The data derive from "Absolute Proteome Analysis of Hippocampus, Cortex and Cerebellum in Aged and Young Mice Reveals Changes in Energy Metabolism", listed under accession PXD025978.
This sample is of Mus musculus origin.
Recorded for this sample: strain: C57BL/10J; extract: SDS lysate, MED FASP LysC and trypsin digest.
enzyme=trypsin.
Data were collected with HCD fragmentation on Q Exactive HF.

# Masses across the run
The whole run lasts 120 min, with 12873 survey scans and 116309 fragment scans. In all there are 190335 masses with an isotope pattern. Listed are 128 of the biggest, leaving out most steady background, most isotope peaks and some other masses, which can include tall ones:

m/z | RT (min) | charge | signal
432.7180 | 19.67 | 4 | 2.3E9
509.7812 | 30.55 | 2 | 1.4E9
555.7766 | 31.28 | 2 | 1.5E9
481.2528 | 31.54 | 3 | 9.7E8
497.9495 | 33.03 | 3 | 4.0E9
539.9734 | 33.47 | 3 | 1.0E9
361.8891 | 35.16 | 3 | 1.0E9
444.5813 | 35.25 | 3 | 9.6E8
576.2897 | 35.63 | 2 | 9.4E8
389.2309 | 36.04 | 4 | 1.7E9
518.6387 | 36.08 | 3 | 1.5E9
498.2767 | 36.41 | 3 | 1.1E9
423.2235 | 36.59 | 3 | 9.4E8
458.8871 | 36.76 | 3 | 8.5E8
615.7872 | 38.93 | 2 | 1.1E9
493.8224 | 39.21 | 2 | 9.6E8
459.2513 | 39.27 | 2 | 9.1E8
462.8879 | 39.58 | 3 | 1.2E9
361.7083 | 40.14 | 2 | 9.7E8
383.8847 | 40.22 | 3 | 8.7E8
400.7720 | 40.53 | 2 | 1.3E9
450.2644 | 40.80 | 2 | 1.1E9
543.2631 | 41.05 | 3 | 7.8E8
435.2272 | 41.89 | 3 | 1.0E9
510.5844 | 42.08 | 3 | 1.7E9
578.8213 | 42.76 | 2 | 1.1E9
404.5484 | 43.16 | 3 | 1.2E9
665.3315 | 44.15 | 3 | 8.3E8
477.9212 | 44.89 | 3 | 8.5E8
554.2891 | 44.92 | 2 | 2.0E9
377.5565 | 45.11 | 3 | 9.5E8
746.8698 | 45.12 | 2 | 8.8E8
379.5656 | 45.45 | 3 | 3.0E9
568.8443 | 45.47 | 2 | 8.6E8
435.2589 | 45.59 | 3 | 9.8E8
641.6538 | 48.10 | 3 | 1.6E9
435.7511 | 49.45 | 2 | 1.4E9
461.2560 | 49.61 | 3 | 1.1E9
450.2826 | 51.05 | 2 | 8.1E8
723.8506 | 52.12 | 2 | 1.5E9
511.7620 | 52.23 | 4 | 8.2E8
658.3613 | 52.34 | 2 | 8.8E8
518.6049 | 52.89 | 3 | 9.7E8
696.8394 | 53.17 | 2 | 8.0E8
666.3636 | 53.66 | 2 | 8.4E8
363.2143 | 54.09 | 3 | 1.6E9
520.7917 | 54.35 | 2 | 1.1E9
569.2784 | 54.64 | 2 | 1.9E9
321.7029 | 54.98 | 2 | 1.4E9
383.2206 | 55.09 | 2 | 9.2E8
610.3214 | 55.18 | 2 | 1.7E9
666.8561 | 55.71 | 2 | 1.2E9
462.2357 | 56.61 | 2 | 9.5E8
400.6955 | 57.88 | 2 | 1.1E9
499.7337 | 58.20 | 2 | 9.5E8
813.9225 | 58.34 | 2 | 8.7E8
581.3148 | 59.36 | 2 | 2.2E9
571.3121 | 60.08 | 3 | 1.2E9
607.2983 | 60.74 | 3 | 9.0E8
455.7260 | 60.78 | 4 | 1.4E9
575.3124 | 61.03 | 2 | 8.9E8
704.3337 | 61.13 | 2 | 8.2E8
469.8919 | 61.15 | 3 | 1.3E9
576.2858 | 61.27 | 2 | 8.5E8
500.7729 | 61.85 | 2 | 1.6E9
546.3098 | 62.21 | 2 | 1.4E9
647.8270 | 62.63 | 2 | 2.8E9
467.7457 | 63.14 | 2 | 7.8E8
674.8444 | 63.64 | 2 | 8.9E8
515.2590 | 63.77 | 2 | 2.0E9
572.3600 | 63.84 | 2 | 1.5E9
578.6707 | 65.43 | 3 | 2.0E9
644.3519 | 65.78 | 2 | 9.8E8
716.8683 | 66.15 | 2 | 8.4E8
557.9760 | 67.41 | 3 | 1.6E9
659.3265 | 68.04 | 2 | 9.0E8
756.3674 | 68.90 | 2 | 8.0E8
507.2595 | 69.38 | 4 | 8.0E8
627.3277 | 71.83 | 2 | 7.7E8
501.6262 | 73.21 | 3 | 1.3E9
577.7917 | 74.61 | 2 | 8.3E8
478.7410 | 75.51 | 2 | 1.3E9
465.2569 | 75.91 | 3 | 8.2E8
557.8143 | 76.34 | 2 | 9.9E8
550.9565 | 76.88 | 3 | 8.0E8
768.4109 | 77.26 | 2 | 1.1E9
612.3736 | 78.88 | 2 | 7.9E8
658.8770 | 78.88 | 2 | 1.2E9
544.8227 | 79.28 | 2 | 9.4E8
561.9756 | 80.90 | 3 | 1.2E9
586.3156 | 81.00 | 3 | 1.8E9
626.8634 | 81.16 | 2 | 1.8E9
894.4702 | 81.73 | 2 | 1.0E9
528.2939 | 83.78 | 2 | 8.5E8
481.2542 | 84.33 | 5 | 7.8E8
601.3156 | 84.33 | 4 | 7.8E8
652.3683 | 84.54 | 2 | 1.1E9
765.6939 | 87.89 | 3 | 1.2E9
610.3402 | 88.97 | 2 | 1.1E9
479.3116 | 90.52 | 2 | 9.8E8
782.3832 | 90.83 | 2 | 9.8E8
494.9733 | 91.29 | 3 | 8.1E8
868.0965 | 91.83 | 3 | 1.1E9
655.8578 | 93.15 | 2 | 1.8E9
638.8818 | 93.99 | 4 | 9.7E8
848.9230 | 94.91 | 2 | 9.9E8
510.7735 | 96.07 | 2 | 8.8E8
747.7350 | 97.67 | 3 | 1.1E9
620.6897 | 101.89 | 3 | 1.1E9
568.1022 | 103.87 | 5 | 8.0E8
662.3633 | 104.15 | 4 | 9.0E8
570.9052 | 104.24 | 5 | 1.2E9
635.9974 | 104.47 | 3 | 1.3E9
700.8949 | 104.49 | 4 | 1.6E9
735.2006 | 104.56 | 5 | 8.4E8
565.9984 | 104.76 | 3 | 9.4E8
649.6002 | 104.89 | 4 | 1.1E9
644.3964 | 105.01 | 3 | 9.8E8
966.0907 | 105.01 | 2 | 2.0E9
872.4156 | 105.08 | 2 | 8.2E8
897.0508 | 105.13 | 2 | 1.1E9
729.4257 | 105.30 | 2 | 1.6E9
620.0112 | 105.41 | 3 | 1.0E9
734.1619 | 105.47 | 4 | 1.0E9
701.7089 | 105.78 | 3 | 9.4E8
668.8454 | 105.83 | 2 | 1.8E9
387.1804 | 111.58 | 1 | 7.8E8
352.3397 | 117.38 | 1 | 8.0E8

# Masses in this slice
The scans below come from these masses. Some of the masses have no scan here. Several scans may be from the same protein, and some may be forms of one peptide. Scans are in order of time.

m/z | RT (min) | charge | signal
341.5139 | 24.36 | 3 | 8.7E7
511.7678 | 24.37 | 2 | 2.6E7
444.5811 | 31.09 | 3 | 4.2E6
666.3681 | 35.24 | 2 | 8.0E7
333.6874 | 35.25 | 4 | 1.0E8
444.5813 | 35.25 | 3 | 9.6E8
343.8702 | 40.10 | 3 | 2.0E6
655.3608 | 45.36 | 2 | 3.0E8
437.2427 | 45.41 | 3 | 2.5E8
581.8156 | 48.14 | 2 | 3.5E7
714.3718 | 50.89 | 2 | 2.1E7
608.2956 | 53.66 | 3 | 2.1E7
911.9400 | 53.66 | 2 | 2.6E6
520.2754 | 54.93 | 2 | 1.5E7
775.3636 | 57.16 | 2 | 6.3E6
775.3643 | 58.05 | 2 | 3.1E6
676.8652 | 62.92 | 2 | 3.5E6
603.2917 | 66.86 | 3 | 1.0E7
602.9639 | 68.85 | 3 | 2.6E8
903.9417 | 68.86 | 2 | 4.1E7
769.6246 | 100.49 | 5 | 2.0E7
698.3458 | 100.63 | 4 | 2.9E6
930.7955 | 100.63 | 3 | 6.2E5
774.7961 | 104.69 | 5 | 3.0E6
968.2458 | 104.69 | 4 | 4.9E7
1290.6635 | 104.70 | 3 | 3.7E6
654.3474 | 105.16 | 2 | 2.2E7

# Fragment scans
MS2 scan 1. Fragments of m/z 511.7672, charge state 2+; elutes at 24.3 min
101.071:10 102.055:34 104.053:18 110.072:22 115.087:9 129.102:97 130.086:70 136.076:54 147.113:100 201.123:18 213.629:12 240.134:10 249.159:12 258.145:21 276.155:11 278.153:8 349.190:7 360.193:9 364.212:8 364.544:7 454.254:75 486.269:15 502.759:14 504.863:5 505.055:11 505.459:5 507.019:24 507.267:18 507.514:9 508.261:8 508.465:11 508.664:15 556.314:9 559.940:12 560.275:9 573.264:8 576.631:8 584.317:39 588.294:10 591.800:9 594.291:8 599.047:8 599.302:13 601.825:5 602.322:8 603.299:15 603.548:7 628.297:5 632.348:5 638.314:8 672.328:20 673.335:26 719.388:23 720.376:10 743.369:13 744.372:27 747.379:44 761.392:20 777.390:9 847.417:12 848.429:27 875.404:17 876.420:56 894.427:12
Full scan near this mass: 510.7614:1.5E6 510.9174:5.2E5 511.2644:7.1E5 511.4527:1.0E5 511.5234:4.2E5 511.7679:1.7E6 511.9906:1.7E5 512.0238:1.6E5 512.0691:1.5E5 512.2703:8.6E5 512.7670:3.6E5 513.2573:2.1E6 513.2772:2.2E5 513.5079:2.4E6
Ions assigned: 147.113 -> y1; 276.155 -> y2; 638.314 -> y5; 454.254 -> y7^2; 584.317 -> b5; 747.379 -> b6; 876.420 -> b7; 129.102 -> y1-H2O; 130.086 -> y1-NH3; 258.145 -> y2-H2O; 777.390 -> y6-NH3; 201.123 -> a2; 719.388 -> a6; 848.429 -> a7; 502.759 -> precursor-H2O^2; 101.071 -> imm Q; 102.055 -> imm E; 136.076 -> imm Y
Rank 1: DIRAQYEK - very high, 99%

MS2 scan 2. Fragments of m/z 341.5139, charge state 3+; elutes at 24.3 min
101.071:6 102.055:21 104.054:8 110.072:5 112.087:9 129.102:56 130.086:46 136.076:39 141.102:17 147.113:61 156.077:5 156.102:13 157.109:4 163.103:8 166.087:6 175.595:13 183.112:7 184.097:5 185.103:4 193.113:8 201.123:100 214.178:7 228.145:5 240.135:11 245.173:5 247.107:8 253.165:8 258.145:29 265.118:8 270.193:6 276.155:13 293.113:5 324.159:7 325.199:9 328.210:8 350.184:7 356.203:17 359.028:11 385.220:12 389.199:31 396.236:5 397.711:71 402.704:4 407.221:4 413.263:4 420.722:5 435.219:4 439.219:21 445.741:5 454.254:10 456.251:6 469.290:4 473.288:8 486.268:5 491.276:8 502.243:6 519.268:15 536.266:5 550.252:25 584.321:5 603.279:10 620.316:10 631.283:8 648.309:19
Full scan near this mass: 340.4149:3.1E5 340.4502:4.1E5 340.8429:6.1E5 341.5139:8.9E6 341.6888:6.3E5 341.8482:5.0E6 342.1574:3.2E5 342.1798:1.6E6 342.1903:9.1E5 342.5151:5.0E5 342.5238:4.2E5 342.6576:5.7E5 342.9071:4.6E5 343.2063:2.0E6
The same neutral mass as scan 1, at another charge and at about the same time. Recurring here: scan 1's b5, y1, y2 and y7^2.
Ions assigned: 147.113 -> y1; 276.155 -> y2; 439.219 -> y3; 397.711 -> y6^2; 454.254 -> y7^2; 385.220 -> b3; 193.113 -> b3^2; 584.321 -> b5; 129.102 -> y1-H2O; 130.086 -> y1-NH3; 258.145 -> y2-H2O; 550.252 -> y4-NH3; 389.199 -> y6-NH3^2; 445.741 -> y7-NH3^2; 201.123 -> a2; 228.145 -> RA internal; 265.118 -> YE-CO internal; 270.193 -> IR internal; 293.113 -> YE internal; 356.203 -> RAQ internal; 469.290 -> IRAQ internal; 519.268 -> RAQY internal; 101.071 -> imm Q; 102.055 -> imm E; 112.087 -> imm R-NH3; 136.076 -> imm Y
Rank 1: DIRAQYEK - very high, 99%

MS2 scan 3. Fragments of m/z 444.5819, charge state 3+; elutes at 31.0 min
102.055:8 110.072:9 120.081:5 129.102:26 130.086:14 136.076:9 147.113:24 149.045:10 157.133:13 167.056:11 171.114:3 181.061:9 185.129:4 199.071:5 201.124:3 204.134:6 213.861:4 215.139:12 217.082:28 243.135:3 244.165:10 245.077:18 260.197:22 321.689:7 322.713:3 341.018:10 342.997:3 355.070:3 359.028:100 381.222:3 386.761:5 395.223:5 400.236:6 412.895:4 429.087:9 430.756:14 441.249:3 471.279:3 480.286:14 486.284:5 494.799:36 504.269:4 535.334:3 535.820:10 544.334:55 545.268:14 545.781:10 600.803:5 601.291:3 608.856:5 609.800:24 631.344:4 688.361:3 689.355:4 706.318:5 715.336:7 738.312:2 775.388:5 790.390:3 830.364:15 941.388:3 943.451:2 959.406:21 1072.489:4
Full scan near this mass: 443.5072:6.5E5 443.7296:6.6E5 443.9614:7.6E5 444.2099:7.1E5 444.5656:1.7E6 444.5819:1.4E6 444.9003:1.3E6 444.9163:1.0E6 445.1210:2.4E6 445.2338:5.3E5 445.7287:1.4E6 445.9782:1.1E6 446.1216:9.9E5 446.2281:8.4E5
Ions assigned: 147.113 -> y1; 260.197 -> y2; 386.761 -> y6^2; 494.799 -> y8^2; 544.334 -> y9^2; 608.856 -> y10^2; 245.077 -> b2; 129.102 -> y1-H2O; 130.086 -> y1-NH3; 486.284 -> y8-NH3^2; 535.820 -> y9-NH3^2; 217.082 -> a2; 102.055 -> imm E
Rank 1: DEVSESRRLLK - very high, 99%

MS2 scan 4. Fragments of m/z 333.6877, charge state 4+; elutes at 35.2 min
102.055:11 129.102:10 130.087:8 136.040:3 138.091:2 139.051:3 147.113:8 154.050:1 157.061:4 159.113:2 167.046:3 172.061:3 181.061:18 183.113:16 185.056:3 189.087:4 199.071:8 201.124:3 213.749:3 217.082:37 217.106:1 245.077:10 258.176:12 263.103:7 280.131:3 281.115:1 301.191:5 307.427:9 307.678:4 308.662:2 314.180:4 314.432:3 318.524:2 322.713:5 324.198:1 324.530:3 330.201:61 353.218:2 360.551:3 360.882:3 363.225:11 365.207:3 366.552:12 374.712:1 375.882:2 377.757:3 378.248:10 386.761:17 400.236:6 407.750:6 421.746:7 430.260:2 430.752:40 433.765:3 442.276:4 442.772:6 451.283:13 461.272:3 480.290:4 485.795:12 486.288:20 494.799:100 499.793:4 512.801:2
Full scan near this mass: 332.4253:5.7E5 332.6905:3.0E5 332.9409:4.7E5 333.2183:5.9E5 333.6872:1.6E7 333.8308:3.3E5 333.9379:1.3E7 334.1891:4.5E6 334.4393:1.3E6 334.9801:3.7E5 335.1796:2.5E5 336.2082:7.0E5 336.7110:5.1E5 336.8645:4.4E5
Same neutral mass as scan 3, at another charge, but 4 min later. The peaks in common include that scan's b2, y1, y6^2 and y8^2.
Ions assigned: 147.113 -> y1; 386.761 -> y6^2; 258.176 -> y6^3; 451.283 -> y7^2; 301.191 -> y7^3; 494.799 -> y8^2; 330.201 -> y8^3; 363.225 -> y9^3; 245.077 -> b2; 129.102 -> y1-H2O; 130.087 -> y1-NH3; 377.757 -> y6-H2O^2; 378.248 -> y6-NH3^2; 442.276 -> y7-H2O^2; 442.772 -> y7-NH3^2; 485.795 -> y8-H2O^2; 486.288 -> y8-NH3^2; 217.082 -> a2; 102.055 -> imm E
Rank 1: DEVSESRRLLK - high, 95%

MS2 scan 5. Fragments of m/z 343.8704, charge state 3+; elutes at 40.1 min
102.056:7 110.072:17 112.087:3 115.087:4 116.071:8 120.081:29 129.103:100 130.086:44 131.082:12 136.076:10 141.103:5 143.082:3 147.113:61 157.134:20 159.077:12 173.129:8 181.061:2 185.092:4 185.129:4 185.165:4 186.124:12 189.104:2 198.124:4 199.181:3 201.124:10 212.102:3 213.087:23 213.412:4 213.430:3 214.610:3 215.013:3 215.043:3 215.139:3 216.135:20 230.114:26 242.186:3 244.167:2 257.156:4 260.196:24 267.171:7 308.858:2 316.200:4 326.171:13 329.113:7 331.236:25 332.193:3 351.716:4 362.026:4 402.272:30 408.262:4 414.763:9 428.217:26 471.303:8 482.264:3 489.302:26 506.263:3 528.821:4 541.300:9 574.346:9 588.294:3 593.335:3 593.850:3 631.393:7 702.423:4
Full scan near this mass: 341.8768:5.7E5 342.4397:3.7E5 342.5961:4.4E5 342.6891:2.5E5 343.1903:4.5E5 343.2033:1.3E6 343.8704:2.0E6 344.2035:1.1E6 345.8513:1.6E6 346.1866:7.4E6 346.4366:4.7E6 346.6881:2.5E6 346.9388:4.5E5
Ions assigned: 147.113 -> y1; 260.196 -> y2; 331.236 -> y3; 402.272 -> y4; 489.302 -> y5; 216.135 -> b2; 428.217 -> b4; 214.610 -> b4^2; 541.300 -> b5; 129.103 -> y1-H2O; 130.086 -> y1-NH3; 242.186 -> y2-H2O; 198.124 -> b2-H2O; 212.102 -> SAA-H2O internal; 230.114 -> SAA internal; 326.171 -> PDL internal
Rank 1: SKPDLSAALK - very high, 99%

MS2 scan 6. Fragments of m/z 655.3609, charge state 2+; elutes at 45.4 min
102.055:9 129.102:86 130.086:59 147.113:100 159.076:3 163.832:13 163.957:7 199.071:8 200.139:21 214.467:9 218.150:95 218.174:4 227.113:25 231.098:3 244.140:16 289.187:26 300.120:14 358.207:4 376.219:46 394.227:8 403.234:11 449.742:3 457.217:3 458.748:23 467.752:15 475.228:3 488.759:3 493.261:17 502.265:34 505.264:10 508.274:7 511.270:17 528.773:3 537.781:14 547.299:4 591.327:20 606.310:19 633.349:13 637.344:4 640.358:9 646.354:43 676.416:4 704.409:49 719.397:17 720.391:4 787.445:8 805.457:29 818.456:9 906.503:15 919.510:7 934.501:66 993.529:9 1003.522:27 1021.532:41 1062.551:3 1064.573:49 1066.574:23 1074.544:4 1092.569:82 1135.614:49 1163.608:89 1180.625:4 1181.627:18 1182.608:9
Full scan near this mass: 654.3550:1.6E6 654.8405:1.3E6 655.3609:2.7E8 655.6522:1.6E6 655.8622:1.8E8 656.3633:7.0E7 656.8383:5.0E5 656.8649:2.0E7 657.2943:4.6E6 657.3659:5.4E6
Ions assigned: 147.113 -> y1; 218.150 -> y2; 289.187 -> y3; 376.219 -> y4; 505.264 -> y5; 606.310 -> y6; 719.397 -> y7; 818.456 -> y8; 919.510 -> y9; 1066.574 -> y10; 244.140 -> b2; 591.327 -> b5; 704.409 -> b6; 805.457 -> b7; 403.234 -> b7^2; 934.501 -> b8; 467.752 -> b8^2; 1021.532 -> b9; 511.270 -> b9^2; 1092.569 -> b10; 1163.608 -> b11; 129.102 -> y1-H2O; 130.086 -> y1-NH3; 200.139 -> y2-H2O; 358.207 -> y4-H2O; 227.113 -> b2-NH3; 475.228 -> b4-NH3; 787.445 -> b7-H2O; 394.227 -> b7-H2O^2; 458.748 -> b8-H2O^2; 1003.522 -> b9-H2O; 502.265 -> b9-H2O^2; 537.781 -> b10-H2O^2; 676.416 -> a6; 906.503 -> a8; 1064.573 -> a10; 1135.614 -> a11; 646.354 -> precursor-H2O^2; 159.076 -> SA internal; 231.098 -> TE internal; 102.055 -> imm E
Rank 1: SRFTVLTESAAK - very high, 99%

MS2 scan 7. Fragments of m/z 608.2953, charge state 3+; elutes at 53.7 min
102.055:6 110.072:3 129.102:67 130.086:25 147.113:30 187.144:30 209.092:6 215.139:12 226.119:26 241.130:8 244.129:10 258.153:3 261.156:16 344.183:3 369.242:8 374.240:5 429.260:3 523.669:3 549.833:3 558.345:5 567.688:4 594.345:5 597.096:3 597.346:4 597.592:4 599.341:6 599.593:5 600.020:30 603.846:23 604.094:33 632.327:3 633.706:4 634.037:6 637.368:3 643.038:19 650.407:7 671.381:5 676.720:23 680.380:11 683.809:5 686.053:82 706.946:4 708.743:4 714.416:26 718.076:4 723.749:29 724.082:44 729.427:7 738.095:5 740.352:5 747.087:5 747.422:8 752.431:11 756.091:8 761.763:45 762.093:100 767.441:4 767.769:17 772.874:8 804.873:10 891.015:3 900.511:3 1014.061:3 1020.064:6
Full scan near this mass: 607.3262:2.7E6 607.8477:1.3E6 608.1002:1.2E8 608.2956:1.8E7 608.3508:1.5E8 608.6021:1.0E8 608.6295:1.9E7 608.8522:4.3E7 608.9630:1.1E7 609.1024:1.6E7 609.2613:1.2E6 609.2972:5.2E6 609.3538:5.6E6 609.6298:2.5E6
Ions assigned: 147.113 -> y1; 683.809 -> y12^2; 740.352 -> y13^2; 804.873 -> y14^2; 215.139 -> b2; 344.183 -> b3; 129.102 -> y1-H2O; 130.086 -> y1-NH3; 772.874 -> y14-CH4SO^2; 187.144 -> a2; 102.055 -> imm E
Rank 1: TLEIEACRGM(ox)NEALEK - high, 90%

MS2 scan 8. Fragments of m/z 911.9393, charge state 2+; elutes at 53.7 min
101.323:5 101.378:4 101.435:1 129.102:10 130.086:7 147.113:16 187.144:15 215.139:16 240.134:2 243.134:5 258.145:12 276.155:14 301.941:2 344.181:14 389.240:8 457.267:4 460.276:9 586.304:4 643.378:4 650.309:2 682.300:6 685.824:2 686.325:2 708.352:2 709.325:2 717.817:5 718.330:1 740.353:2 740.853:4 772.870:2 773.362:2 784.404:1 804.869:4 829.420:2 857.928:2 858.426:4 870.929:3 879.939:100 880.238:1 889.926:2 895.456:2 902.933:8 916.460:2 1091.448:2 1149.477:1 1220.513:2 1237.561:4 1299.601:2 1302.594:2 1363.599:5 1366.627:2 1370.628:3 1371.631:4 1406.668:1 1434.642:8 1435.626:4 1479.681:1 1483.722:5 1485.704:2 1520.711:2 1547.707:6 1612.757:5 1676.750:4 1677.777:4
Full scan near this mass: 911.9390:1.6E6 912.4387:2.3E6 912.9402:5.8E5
The same neutral mass as scan 7, at another charge and at about the same time. Recurring here: that scan's b2, b3, y1, y13^2 and y14^2.
Ions assigned: 147.113 -> y1; 276.155 -> y2; 389.240 -> y3; 460.276 -> y4; 1237.561 -> y11; 1366.627 -> y12; 1479.681 -> y13; 740.353 -> y13^2; 804.869 -> y14^2; 215.139 -> b2; 344.181 -> b3; 457.267 -> b4; 586.304 -> b5; 916.460 -> b8; 1363.599 -> b12; 682.300 -> b12^2; 1434.642 -> b13; 717.817 -> b13^2; 1547.707 -> b14; 1676.750 -> b15; 129.102 -> y1-H2O; 130.086 -> y1-NH3; 258.145 -> y2-H2O; 686.325 -> y6-NH3; 708.352 -> y13-CH4SO^2; 772.870 -> y14-CH4SO^2; 1299.601 -> b12-CH4SO; 1370.628 -> b13-CH4SO; 1483.722 -> b14-CH4SO; 1612.757 -> b15-CH4SO; 187.144 -> a2; 879.939 -> precursor-CH4SO^2; 902.933 -> precursor-H2O^2; 243.134 -> LE internal; 1371.631 -> b13-CH4SO M+1
Rank 1: TLEIEACRGM(ox)NEALEK - very high, 99%

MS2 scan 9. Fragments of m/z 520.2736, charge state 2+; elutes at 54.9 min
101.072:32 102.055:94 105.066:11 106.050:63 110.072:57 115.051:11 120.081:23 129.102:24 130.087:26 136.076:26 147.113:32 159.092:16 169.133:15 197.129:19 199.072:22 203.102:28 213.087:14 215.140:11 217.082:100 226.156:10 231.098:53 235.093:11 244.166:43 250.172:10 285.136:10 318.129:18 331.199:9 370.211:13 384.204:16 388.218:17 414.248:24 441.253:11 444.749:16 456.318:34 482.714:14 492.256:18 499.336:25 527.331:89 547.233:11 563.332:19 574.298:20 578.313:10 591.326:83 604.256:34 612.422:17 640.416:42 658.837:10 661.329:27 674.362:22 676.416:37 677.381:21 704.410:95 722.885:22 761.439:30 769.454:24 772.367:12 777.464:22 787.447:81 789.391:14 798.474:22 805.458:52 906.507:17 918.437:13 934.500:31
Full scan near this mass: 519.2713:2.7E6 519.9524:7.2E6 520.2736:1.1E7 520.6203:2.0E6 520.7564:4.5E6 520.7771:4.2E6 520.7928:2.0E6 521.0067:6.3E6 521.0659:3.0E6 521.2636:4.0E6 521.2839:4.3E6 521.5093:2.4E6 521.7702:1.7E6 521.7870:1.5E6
Against scan 6, this peptide measures about 270.17 Da lighter. Recurring here: that scan's b5, b6, b7 and b8. Moved by the same mass: that scan's y5 to 235.093 (y2 here).
Ions assigned: 106.050 -> y1; 235.093 -> y2; 492.256 -> b4; 591.326 -> b5; 704.410 -> b6; 805.458 -> b7; 934.500 -> b8; 217.082 -> y2-H2O; 318.129 -> y3-H2O; 574.298 -> b5-NH3; 787.447 -> b7-H2O; 563.332 -> a5; 676.416 -> a6; 777.464 -> a7; 906.507 -> a8; 102.055 -> imm E; 120.081 -> imm F
Rank 1: SRFTVLTES - very high, 99%

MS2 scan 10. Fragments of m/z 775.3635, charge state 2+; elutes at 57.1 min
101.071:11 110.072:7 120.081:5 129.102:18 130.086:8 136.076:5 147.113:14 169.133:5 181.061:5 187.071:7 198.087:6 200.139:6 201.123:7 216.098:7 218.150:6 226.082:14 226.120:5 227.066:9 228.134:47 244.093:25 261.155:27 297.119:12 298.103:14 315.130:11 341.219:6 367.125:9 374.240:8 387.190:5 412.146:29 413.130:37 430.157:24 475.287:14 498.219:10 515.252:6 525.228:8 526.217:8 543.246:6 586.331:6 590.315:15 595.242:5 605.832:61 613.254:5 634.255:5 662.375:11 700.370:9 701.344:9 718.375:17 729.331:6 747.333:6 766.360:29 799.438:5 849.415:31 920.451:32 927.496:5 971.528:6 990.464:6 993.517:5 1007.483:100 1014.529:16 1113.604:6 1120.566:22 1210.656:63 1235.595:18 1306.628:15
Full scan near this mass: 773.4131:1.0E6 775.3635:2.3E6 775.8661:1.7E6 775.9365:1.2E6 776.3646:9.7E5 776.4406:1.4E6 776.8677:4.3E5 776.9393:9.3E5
Ions assigned: 147.113 -> y1; 261.155 -> y2; 374.240 -> y3; 475.287 -> y4; 590.315 -> y5; 718.375 -> y6; 849.415 -> y7; 920.451 -> y8; 1007.483 -> y9; 1120.566 -> y10; 1235.595 -> y11; 1306.628 -> y12; 244.093 -> b2; 315.130 -> b3; 430.157 -> b4; 543.246 -> b5; 129.102 -> y1-H2O; 130.086 -> y1-NH3; 701.344 -> y6-NH3; 990.464 -> y9-NH3; 226.082 -> b2-H2O; 227.066 -> b2-NH3; 297.119 -> b3-H2O; 298.103 -> b3-NH3; 412.146 -> b4-H2O; 413.130 -> b4-NH3; 525.228 -> b5-H2O; 526.217 -> b5-NH3; 101.071 -> a1; 216.098 -> a2; 766.360 -> precursor-H2O^2; 187.071 -> N(deam)A internal; 200.139 -> IN-CO internal; 201.123 -> IS internal; 228.134 -> IN internal; 387.190 -> ADIS internal
Rank 1: QN(deam)ADISAMQDTINK - very high, 99%

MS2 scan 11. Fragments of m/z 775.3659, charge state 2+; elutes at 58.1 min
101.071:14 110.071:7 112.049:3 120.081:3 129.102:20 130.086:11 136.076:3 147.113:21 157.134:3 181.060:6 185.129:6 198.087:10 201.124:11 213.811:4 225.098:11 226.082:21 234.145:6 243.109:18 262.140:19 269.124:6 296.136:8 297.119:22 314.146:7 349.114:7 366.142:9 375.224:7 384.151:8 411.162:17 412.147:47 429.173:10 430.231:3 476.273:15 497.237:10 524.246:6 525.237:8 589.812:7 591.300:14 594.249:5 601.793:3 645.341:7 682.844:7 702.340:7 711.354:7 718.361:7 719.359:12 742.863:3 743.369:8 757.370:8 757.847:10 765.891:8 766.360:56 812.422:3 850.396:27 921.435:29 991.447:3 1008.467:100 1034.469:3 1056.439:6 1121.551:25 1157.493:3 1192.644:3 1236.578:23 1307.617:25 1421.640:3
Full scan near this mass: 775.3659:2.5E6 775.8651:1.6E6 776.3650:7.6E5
Ions assigned: 147.113 -> y1; 262.140 -> y2; 375.224 -> y3; 476.273 -> y4; 591.300 -> y5; 719.359 -> y6; 850.396 -> y7; 921.435 -> y8; 1008.467 -> y9; 1121.551 -> y10; 1236.578 -> y11; 1307.617 -> y12; 243.109 -> b2; 314.146 -> b3; 429.173 -> b4; 129.102 -> y1-H2O; 130.086 -> y1-NH3; 991.447 -> y9-NH3; 225.098 -> b2-H2O; 226.082 -> b2-NH3; 296.136 -> b3-H2O; 297.119 -> b3-NH3; 411.162 -> b4-H2O; 412.147 -> b4-NH3; 524.246 -> b5-H2O; 1056.439 -> b10-H2O; 1157.493 -> b11-H2O; 101.071 -> a1; 766.360 -> precursor-H2O^2; 201.124 -> IS internal
Rank 1: QNADISAMQDTIN(deam)K - very high, 99%

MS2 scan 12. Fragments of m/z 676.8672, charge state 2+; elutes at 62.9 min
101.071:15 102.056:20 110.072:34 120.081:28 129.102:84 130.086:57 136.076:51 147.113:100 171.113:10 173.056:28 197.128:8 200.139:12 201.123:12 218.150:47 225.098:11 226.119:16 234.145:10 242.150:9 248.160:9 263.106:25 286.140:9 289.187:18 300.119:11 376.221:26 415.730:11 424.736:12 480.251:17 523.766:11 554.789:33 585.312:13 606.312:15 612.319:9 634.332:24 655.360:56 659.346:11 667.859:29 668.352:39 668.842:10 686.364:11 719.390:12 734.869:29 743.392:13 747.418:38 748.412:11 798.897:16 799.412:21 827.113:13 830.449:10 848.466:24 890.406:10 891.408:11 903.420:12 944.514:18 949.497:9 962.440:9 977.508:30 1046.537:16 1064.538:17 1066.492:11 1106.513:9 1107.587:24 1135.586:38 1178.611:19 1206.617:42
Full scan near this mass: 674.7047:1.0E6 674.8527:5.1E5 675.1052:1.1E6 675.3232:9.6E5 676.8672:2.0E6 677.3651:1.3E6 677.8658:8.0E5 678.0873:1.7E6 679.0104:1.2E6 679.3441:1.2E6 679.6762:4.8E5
Ions assigned: 147.113 -> y1; 218.150 -> y2; 289.187 -> y3; 376.221 -> y4; 606.312 -> y6; 719.390 -> y7; 634.332 -> b5; 747.418 -> b6; 848.466 -> b7; 424.736 -> b7^2; 977.508 -> b8; 1064.538 -> b9; 1135.586 -> b10; 1206.617 -> b11; 129.102 -> y1-H2O; 130.086 -> y1-NH3; 200.139 -> y2-H2O; 201.123 -> y2-NH3; 830.449 -> b7-H2O; 415.730 -> b7-H2O^2; 480.251 -> b8-H2O^2; 1046.537 -> b9-H2O; 523.766 -> b9-H2O^2; 1107.587 -> a10; 667.859 -> precursor-H2O^2; 668.352 -> precursor-NH3^2; 102.056 -> imm E; 120.081 -> imm F
Rank 1: (carb)-SRFTVLTESAAK - very low, 30%; other - moderate, 70%

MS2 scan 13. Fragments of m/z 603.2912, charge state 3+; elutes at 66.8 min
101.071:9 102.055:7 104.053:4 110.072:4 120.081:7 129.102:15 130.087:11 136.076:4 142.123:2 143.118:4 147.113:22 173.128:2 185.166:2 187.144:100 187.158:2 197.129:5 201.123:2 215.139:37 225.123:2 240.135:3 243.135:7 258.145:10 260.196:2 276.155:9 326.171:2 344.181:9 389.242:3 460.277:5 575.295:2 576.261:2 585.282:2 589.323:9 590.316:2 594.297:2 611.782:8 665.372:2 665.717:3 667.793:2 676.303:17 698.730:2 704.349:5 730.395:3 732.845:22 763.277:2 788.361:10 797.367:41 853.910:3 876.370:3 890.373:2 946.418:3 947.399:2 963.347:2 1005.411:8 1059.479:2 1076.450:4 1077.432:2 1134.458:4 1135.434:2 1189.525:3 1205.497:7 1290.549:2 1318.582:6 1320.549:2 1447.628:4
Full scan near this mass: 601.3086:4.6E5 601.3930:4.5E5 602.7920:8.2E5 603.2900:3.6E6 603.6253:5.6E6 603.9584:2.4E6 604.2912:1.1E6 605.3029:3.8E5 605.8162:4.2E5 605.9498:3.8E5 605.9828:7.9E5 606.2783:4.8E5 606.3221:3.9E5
Compared with scan 8, the neutral mass is about 15.01 Da lighter. The peaks in common include that scan's b2, b3, y1, y2, y3 and y4. Shifted by that mass, divided by the ion's charge: scan 8's y13^2 to 732.845, y14^2 to 797.367.
Ions assigned: 147.113 -> y1; 276.155 -> y2; 389.242 -> y3; 460.277 -> y4; 589.323 -> y5; 704.349 -> y6; 576.261 -> y10^2; 611.782 -> y11^2; 676.303 -> y12^2; 732.845 -> y13^2; 797.367 -> y14^2; 853.910 -> y15^2; 215.139 -> b2; 344.181 -> b3; 129.102 -> y1-H2O; 130.087 -> y1-NH3; 258.145 -> y2-H2O; 667.793 -> y12-NH3^2; 788.361 -> y14-H2O^2; 197.129 -> b2-H2O; 326.171 -> b3-H2O; 187.144 -> a2; 225.123 -> LE-H2O internal; 243.135 -> LE internal; 102.055 -> imm E; 104.053 -> imm M
Rank 1: TLEIEACRGMN(deam)EALEK - very high, 99%

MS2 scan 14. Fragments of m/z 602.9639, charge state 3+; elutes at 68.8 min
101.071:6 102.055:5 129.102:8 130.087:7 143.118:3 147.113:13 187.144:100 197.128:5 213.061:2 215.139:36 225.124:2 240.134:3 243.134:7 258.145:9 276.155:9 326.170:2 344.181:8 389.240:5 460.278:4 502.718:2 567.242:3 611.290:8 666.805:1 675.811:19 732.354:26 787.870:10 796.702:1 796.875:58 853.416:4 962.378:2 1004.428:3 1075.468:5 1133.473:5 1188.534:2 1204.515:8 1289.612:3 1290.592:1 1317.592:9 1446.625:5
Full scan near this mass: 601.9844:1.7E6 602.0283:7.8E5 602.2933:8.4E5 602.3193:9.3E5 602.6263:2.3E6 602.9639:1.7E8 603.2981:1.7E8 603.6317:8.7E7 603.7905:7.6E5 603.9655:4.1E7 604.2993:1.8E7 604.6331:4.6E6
Compared with scan 13, this peptide measures about 0.98 Da lighter. Recurring here: that scan's b2, b3, y1, y2, y3 and y4. Moved by the same mass, divided by the ion's charge: scan 13's y11^2 to 611.290, y12^2 to 675.811, y13^2 to 732.354, y14^2 to 796.875, y15^2 to 853.416.
Ions assigned: 147.113 -> y1; 276.155 -> y2; 389.240 -> y3; 460.278 -> y4; 611.290 -> y11^2; 675.811 -> y12^2; 732.354 -> y13^2; 796.875 -> y14^2; 853.416 -> y15^2; 215.139 -> b2; 344.181 -> b3; 129.102 -> y1-H2O; 130.087 -> y1-NH3; 258.145 -> y2-H2O; 666.805 -> y12-H2O^2; 787.870 -> y14-H2O^2; 197.128 -> b2-H2O; 326.170 -> b3-H2O; 187.144 -> a2; 225.124 -> LE-H2O internal; 243.134 -> LE internal; 102.055 -> imm E
Rank 1: TLEIEACRGMNEALEK - very high, 99%

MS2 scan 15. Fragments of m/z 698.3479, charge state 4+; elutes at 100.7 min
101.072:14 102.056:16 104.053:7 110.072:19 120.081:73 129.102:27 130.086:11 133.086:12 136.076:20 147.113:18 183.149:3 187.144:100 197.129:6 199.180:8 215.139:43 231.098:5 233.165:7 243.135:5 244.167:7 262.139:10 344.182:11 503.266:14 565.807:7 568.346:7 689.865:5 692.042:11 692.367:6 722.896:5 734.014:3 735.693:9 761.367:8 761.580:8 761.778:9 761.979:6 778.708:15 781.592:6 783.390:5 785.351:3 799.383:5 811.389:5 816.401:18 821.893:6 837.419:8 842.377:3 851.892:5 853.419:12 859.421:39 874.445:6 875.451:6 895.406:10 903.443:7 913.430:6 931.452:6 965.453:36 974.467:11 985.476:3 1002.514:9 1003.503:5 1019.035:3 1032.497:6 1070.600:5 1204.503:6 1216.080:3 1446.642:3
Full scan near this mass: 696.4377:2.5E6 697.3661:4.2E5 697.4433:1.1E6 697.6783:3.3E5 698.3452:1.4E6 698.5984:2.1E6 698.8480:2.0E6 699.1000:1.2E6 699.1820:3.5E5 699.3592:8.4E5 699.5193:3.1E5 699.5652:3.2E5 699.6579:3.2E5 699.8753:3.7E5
Against scan 14, this peptide measures about 983.49 Da heavier. Shared peaks include scan 14's b2, b3 and y1.
Ions assigned: 147.113 -> y1; 262.139 -> y2; 761.367 -> y6; 874.445 -> y7; 1002.514 -> y8; 565.807 -> y9^2; 735.693 -> y19^3; 778.708 -> y20^3; 816.401 -> y21^3; 859.421 -> y22^3; 215.139 -> b2; 344.182 -> b3; 129.102 -> y1-H2O; 130.086 -> y1-NH3; 985.476 -> y8-NH3; 197.129 -> b2-H2O; 187.144 -> a2; 243.135 -> LE internal; 101.072 -> imm Q; 102.056 -> imm E; 104.053 -> imm M; 875.451 -> y7 M+1
Rank 1: TLEIEACRGMNEALEKQLQELEDK - high, 90%

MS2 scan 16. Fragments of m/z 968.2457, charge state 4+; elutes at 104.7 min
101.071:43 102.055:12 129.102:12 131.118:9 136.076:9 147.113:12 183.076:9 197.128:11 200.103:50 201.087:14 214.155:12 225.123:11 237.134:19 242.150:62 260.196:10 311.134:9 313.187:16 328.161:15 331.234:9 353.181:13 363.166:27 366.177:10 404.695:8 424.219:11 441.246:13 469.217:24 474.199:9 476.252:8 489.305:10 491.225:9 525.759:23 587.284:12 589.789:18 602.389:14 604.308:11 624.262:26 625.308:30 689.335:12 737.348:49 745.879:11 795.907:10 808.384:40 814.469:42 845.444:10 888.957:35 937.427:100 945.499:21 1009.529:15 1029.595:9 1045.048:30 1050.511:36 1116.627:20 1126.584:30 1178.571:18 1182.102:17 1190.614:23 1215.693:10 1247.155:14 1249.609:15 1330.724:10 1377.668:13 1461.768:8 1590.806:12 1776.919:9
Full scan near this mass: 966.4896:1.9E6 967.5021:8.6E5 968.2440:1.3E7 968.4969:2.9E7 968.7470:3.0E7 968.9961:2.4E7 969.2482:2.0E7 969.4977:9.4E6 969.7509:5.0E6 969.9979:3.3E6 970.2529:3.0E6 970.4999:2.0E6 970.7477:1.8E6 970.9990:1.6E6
Against scan 5, the neutral mass is about 2840.36 Da heavier. The peaks in common include scan 5's y1, y2, y3 and y5.
Ions assigned: 147.113 -> y1; 260.196 -> y2; 331.234 -> y3; 489.305 -> y5; 602.389 -> y6; 814.469 -> y8; 1029.595 -> y10; 1116.627 -> y11; 1215.693 -> y12; 1330.724 -> y13; 1461.768 -> y14; 1590.806 -> y15; 795.907 -> y15^2; 845.444 -> y16^2; 1776.919 -> y17; 888.957 -> y17^2; 945.499 -> y18^2; 1009.529 -> y19^2; 1045.048 -> y20^2; 1126.584 -> y21^2; 1190.614 -> y22^2; 1247.155 -> y23^2; 237.134 -> b2; 366.177 -> b3; 624.262 -> b5; 737.348 -> b6; 808.384 -> b7; 404.695 -> b7^2; 937.427 -> b8; 469.217 -> b8^2; 1050.511 -> b9; 525.759 -> b9^2; 1178.571 -> b10; 589.789 -> b10^2; 1249.609 -> b11; 625.308 -> b11^2; 1377.668 -> b12; 689.335 -> b12^2; 745.879 -> b13^2; 129.102 -> y1-H2O; 1182.102 -> y22-NH3^2; 183.076 -> AE-H2O internal; 200.103 -> QA internal; 201.087 -> AE internal; 214.155 -> LQ-CO internal; 242.150 -> LQ internal; 313.187 -> LQA internal; 328.161 -> QAQ internal; 363.166 -> QYA internal; 441.246 -> LQAQ internal; 476.252 -> IQYA internal; 491.225 -> QYAQ internal; 101.071 -> imm Q; 102.055 -> imm E; 136.076 -> imm Y
Rank 1: VHEEEIAELQAQIQYAQISVEMDVSSKPDLSAALK - very high, 99%

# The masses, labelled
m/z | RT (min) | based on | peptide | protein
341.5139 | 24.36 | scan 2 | DIRAQYEK | Nefl
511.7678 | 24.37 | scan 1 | DIRAQYEK | Nefl
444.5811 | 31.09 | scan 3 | DEVSESRRLLK | Nefl
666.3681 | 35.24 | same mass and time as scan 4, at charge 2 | DEVSESRRLLK | Nefl
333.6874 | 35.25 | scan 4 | DEVSESRRLLK | Nefl
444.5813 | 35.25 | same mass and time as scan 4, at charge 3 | DEVSESRRLLK | Nefl
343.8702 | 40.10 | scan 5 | SKPDLSAALK | Nefl
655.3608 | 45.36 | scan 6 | SRFTVLTESAAK | Nefl
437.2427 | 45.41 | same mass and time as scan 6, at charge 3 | SRFTVLTESAAK | Nefl
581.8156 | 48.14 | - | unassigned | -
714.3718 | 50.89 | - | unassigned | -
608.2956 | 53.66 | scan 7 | TLEIEACRGM(ox)NEALEK | Nefl
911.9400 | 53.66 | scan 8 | TLEIEACRGM(ox)NEALEK | Nefl
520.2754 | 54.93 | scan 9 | SRFTVLTES | Nefl
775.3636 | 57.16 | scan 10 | QN(deam)ADISAMQDTINK | Nefl
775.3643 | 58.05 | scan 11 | QNADISAMQDTIN(deam)K | Nefl
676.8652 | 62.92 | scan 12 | (carb)-SRFTVLTESAAK (only a guess) | Nefl, if the peptide is right
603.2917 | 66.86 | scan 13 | TLEIEACRGMN(deam)EALEK | Nefl
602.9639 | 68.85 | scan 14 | TLEIEACRGMNEALEK | Nefl
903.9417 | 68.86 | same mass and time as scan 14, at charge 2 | TLEIEACRGMNEALEK | Nefl
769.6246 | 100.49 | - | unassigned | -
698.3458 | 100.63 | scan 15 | TLEIEACRGMNEALEKQLQELEDK | Nefl
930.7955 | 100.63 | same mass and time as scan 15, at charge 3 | TLEIEACRGMNEALEKQLQELEDK | Nefl
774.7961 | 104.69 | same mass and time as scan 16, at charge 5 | VHEEEIAELQAQIQYAQISVEMDVSSKPDLSAALK | Nefl
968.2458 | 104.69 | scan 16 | VHEEEIAELQAQIQYAQISVEMDVSSKPDLSAALK | Nefl
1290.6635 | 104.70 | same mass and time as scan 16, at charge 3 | VHEEEIAELQAQIQYAQISVEMDVSSKPDLSAALK | Nefl
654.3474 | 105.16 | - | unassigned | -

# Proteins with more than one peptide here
- Scans 1, 2, 3, 4, 5, 6, 7, 8, 9, 10, 11, 13, 14, 15 and 16: 9 peptides of Neurofilament light polypeptide (Nefl, P08551). These scans cover residues 226-268, 283-294, 304-314 and 317-354 of its 543 residues. Scan 12 may belong here too.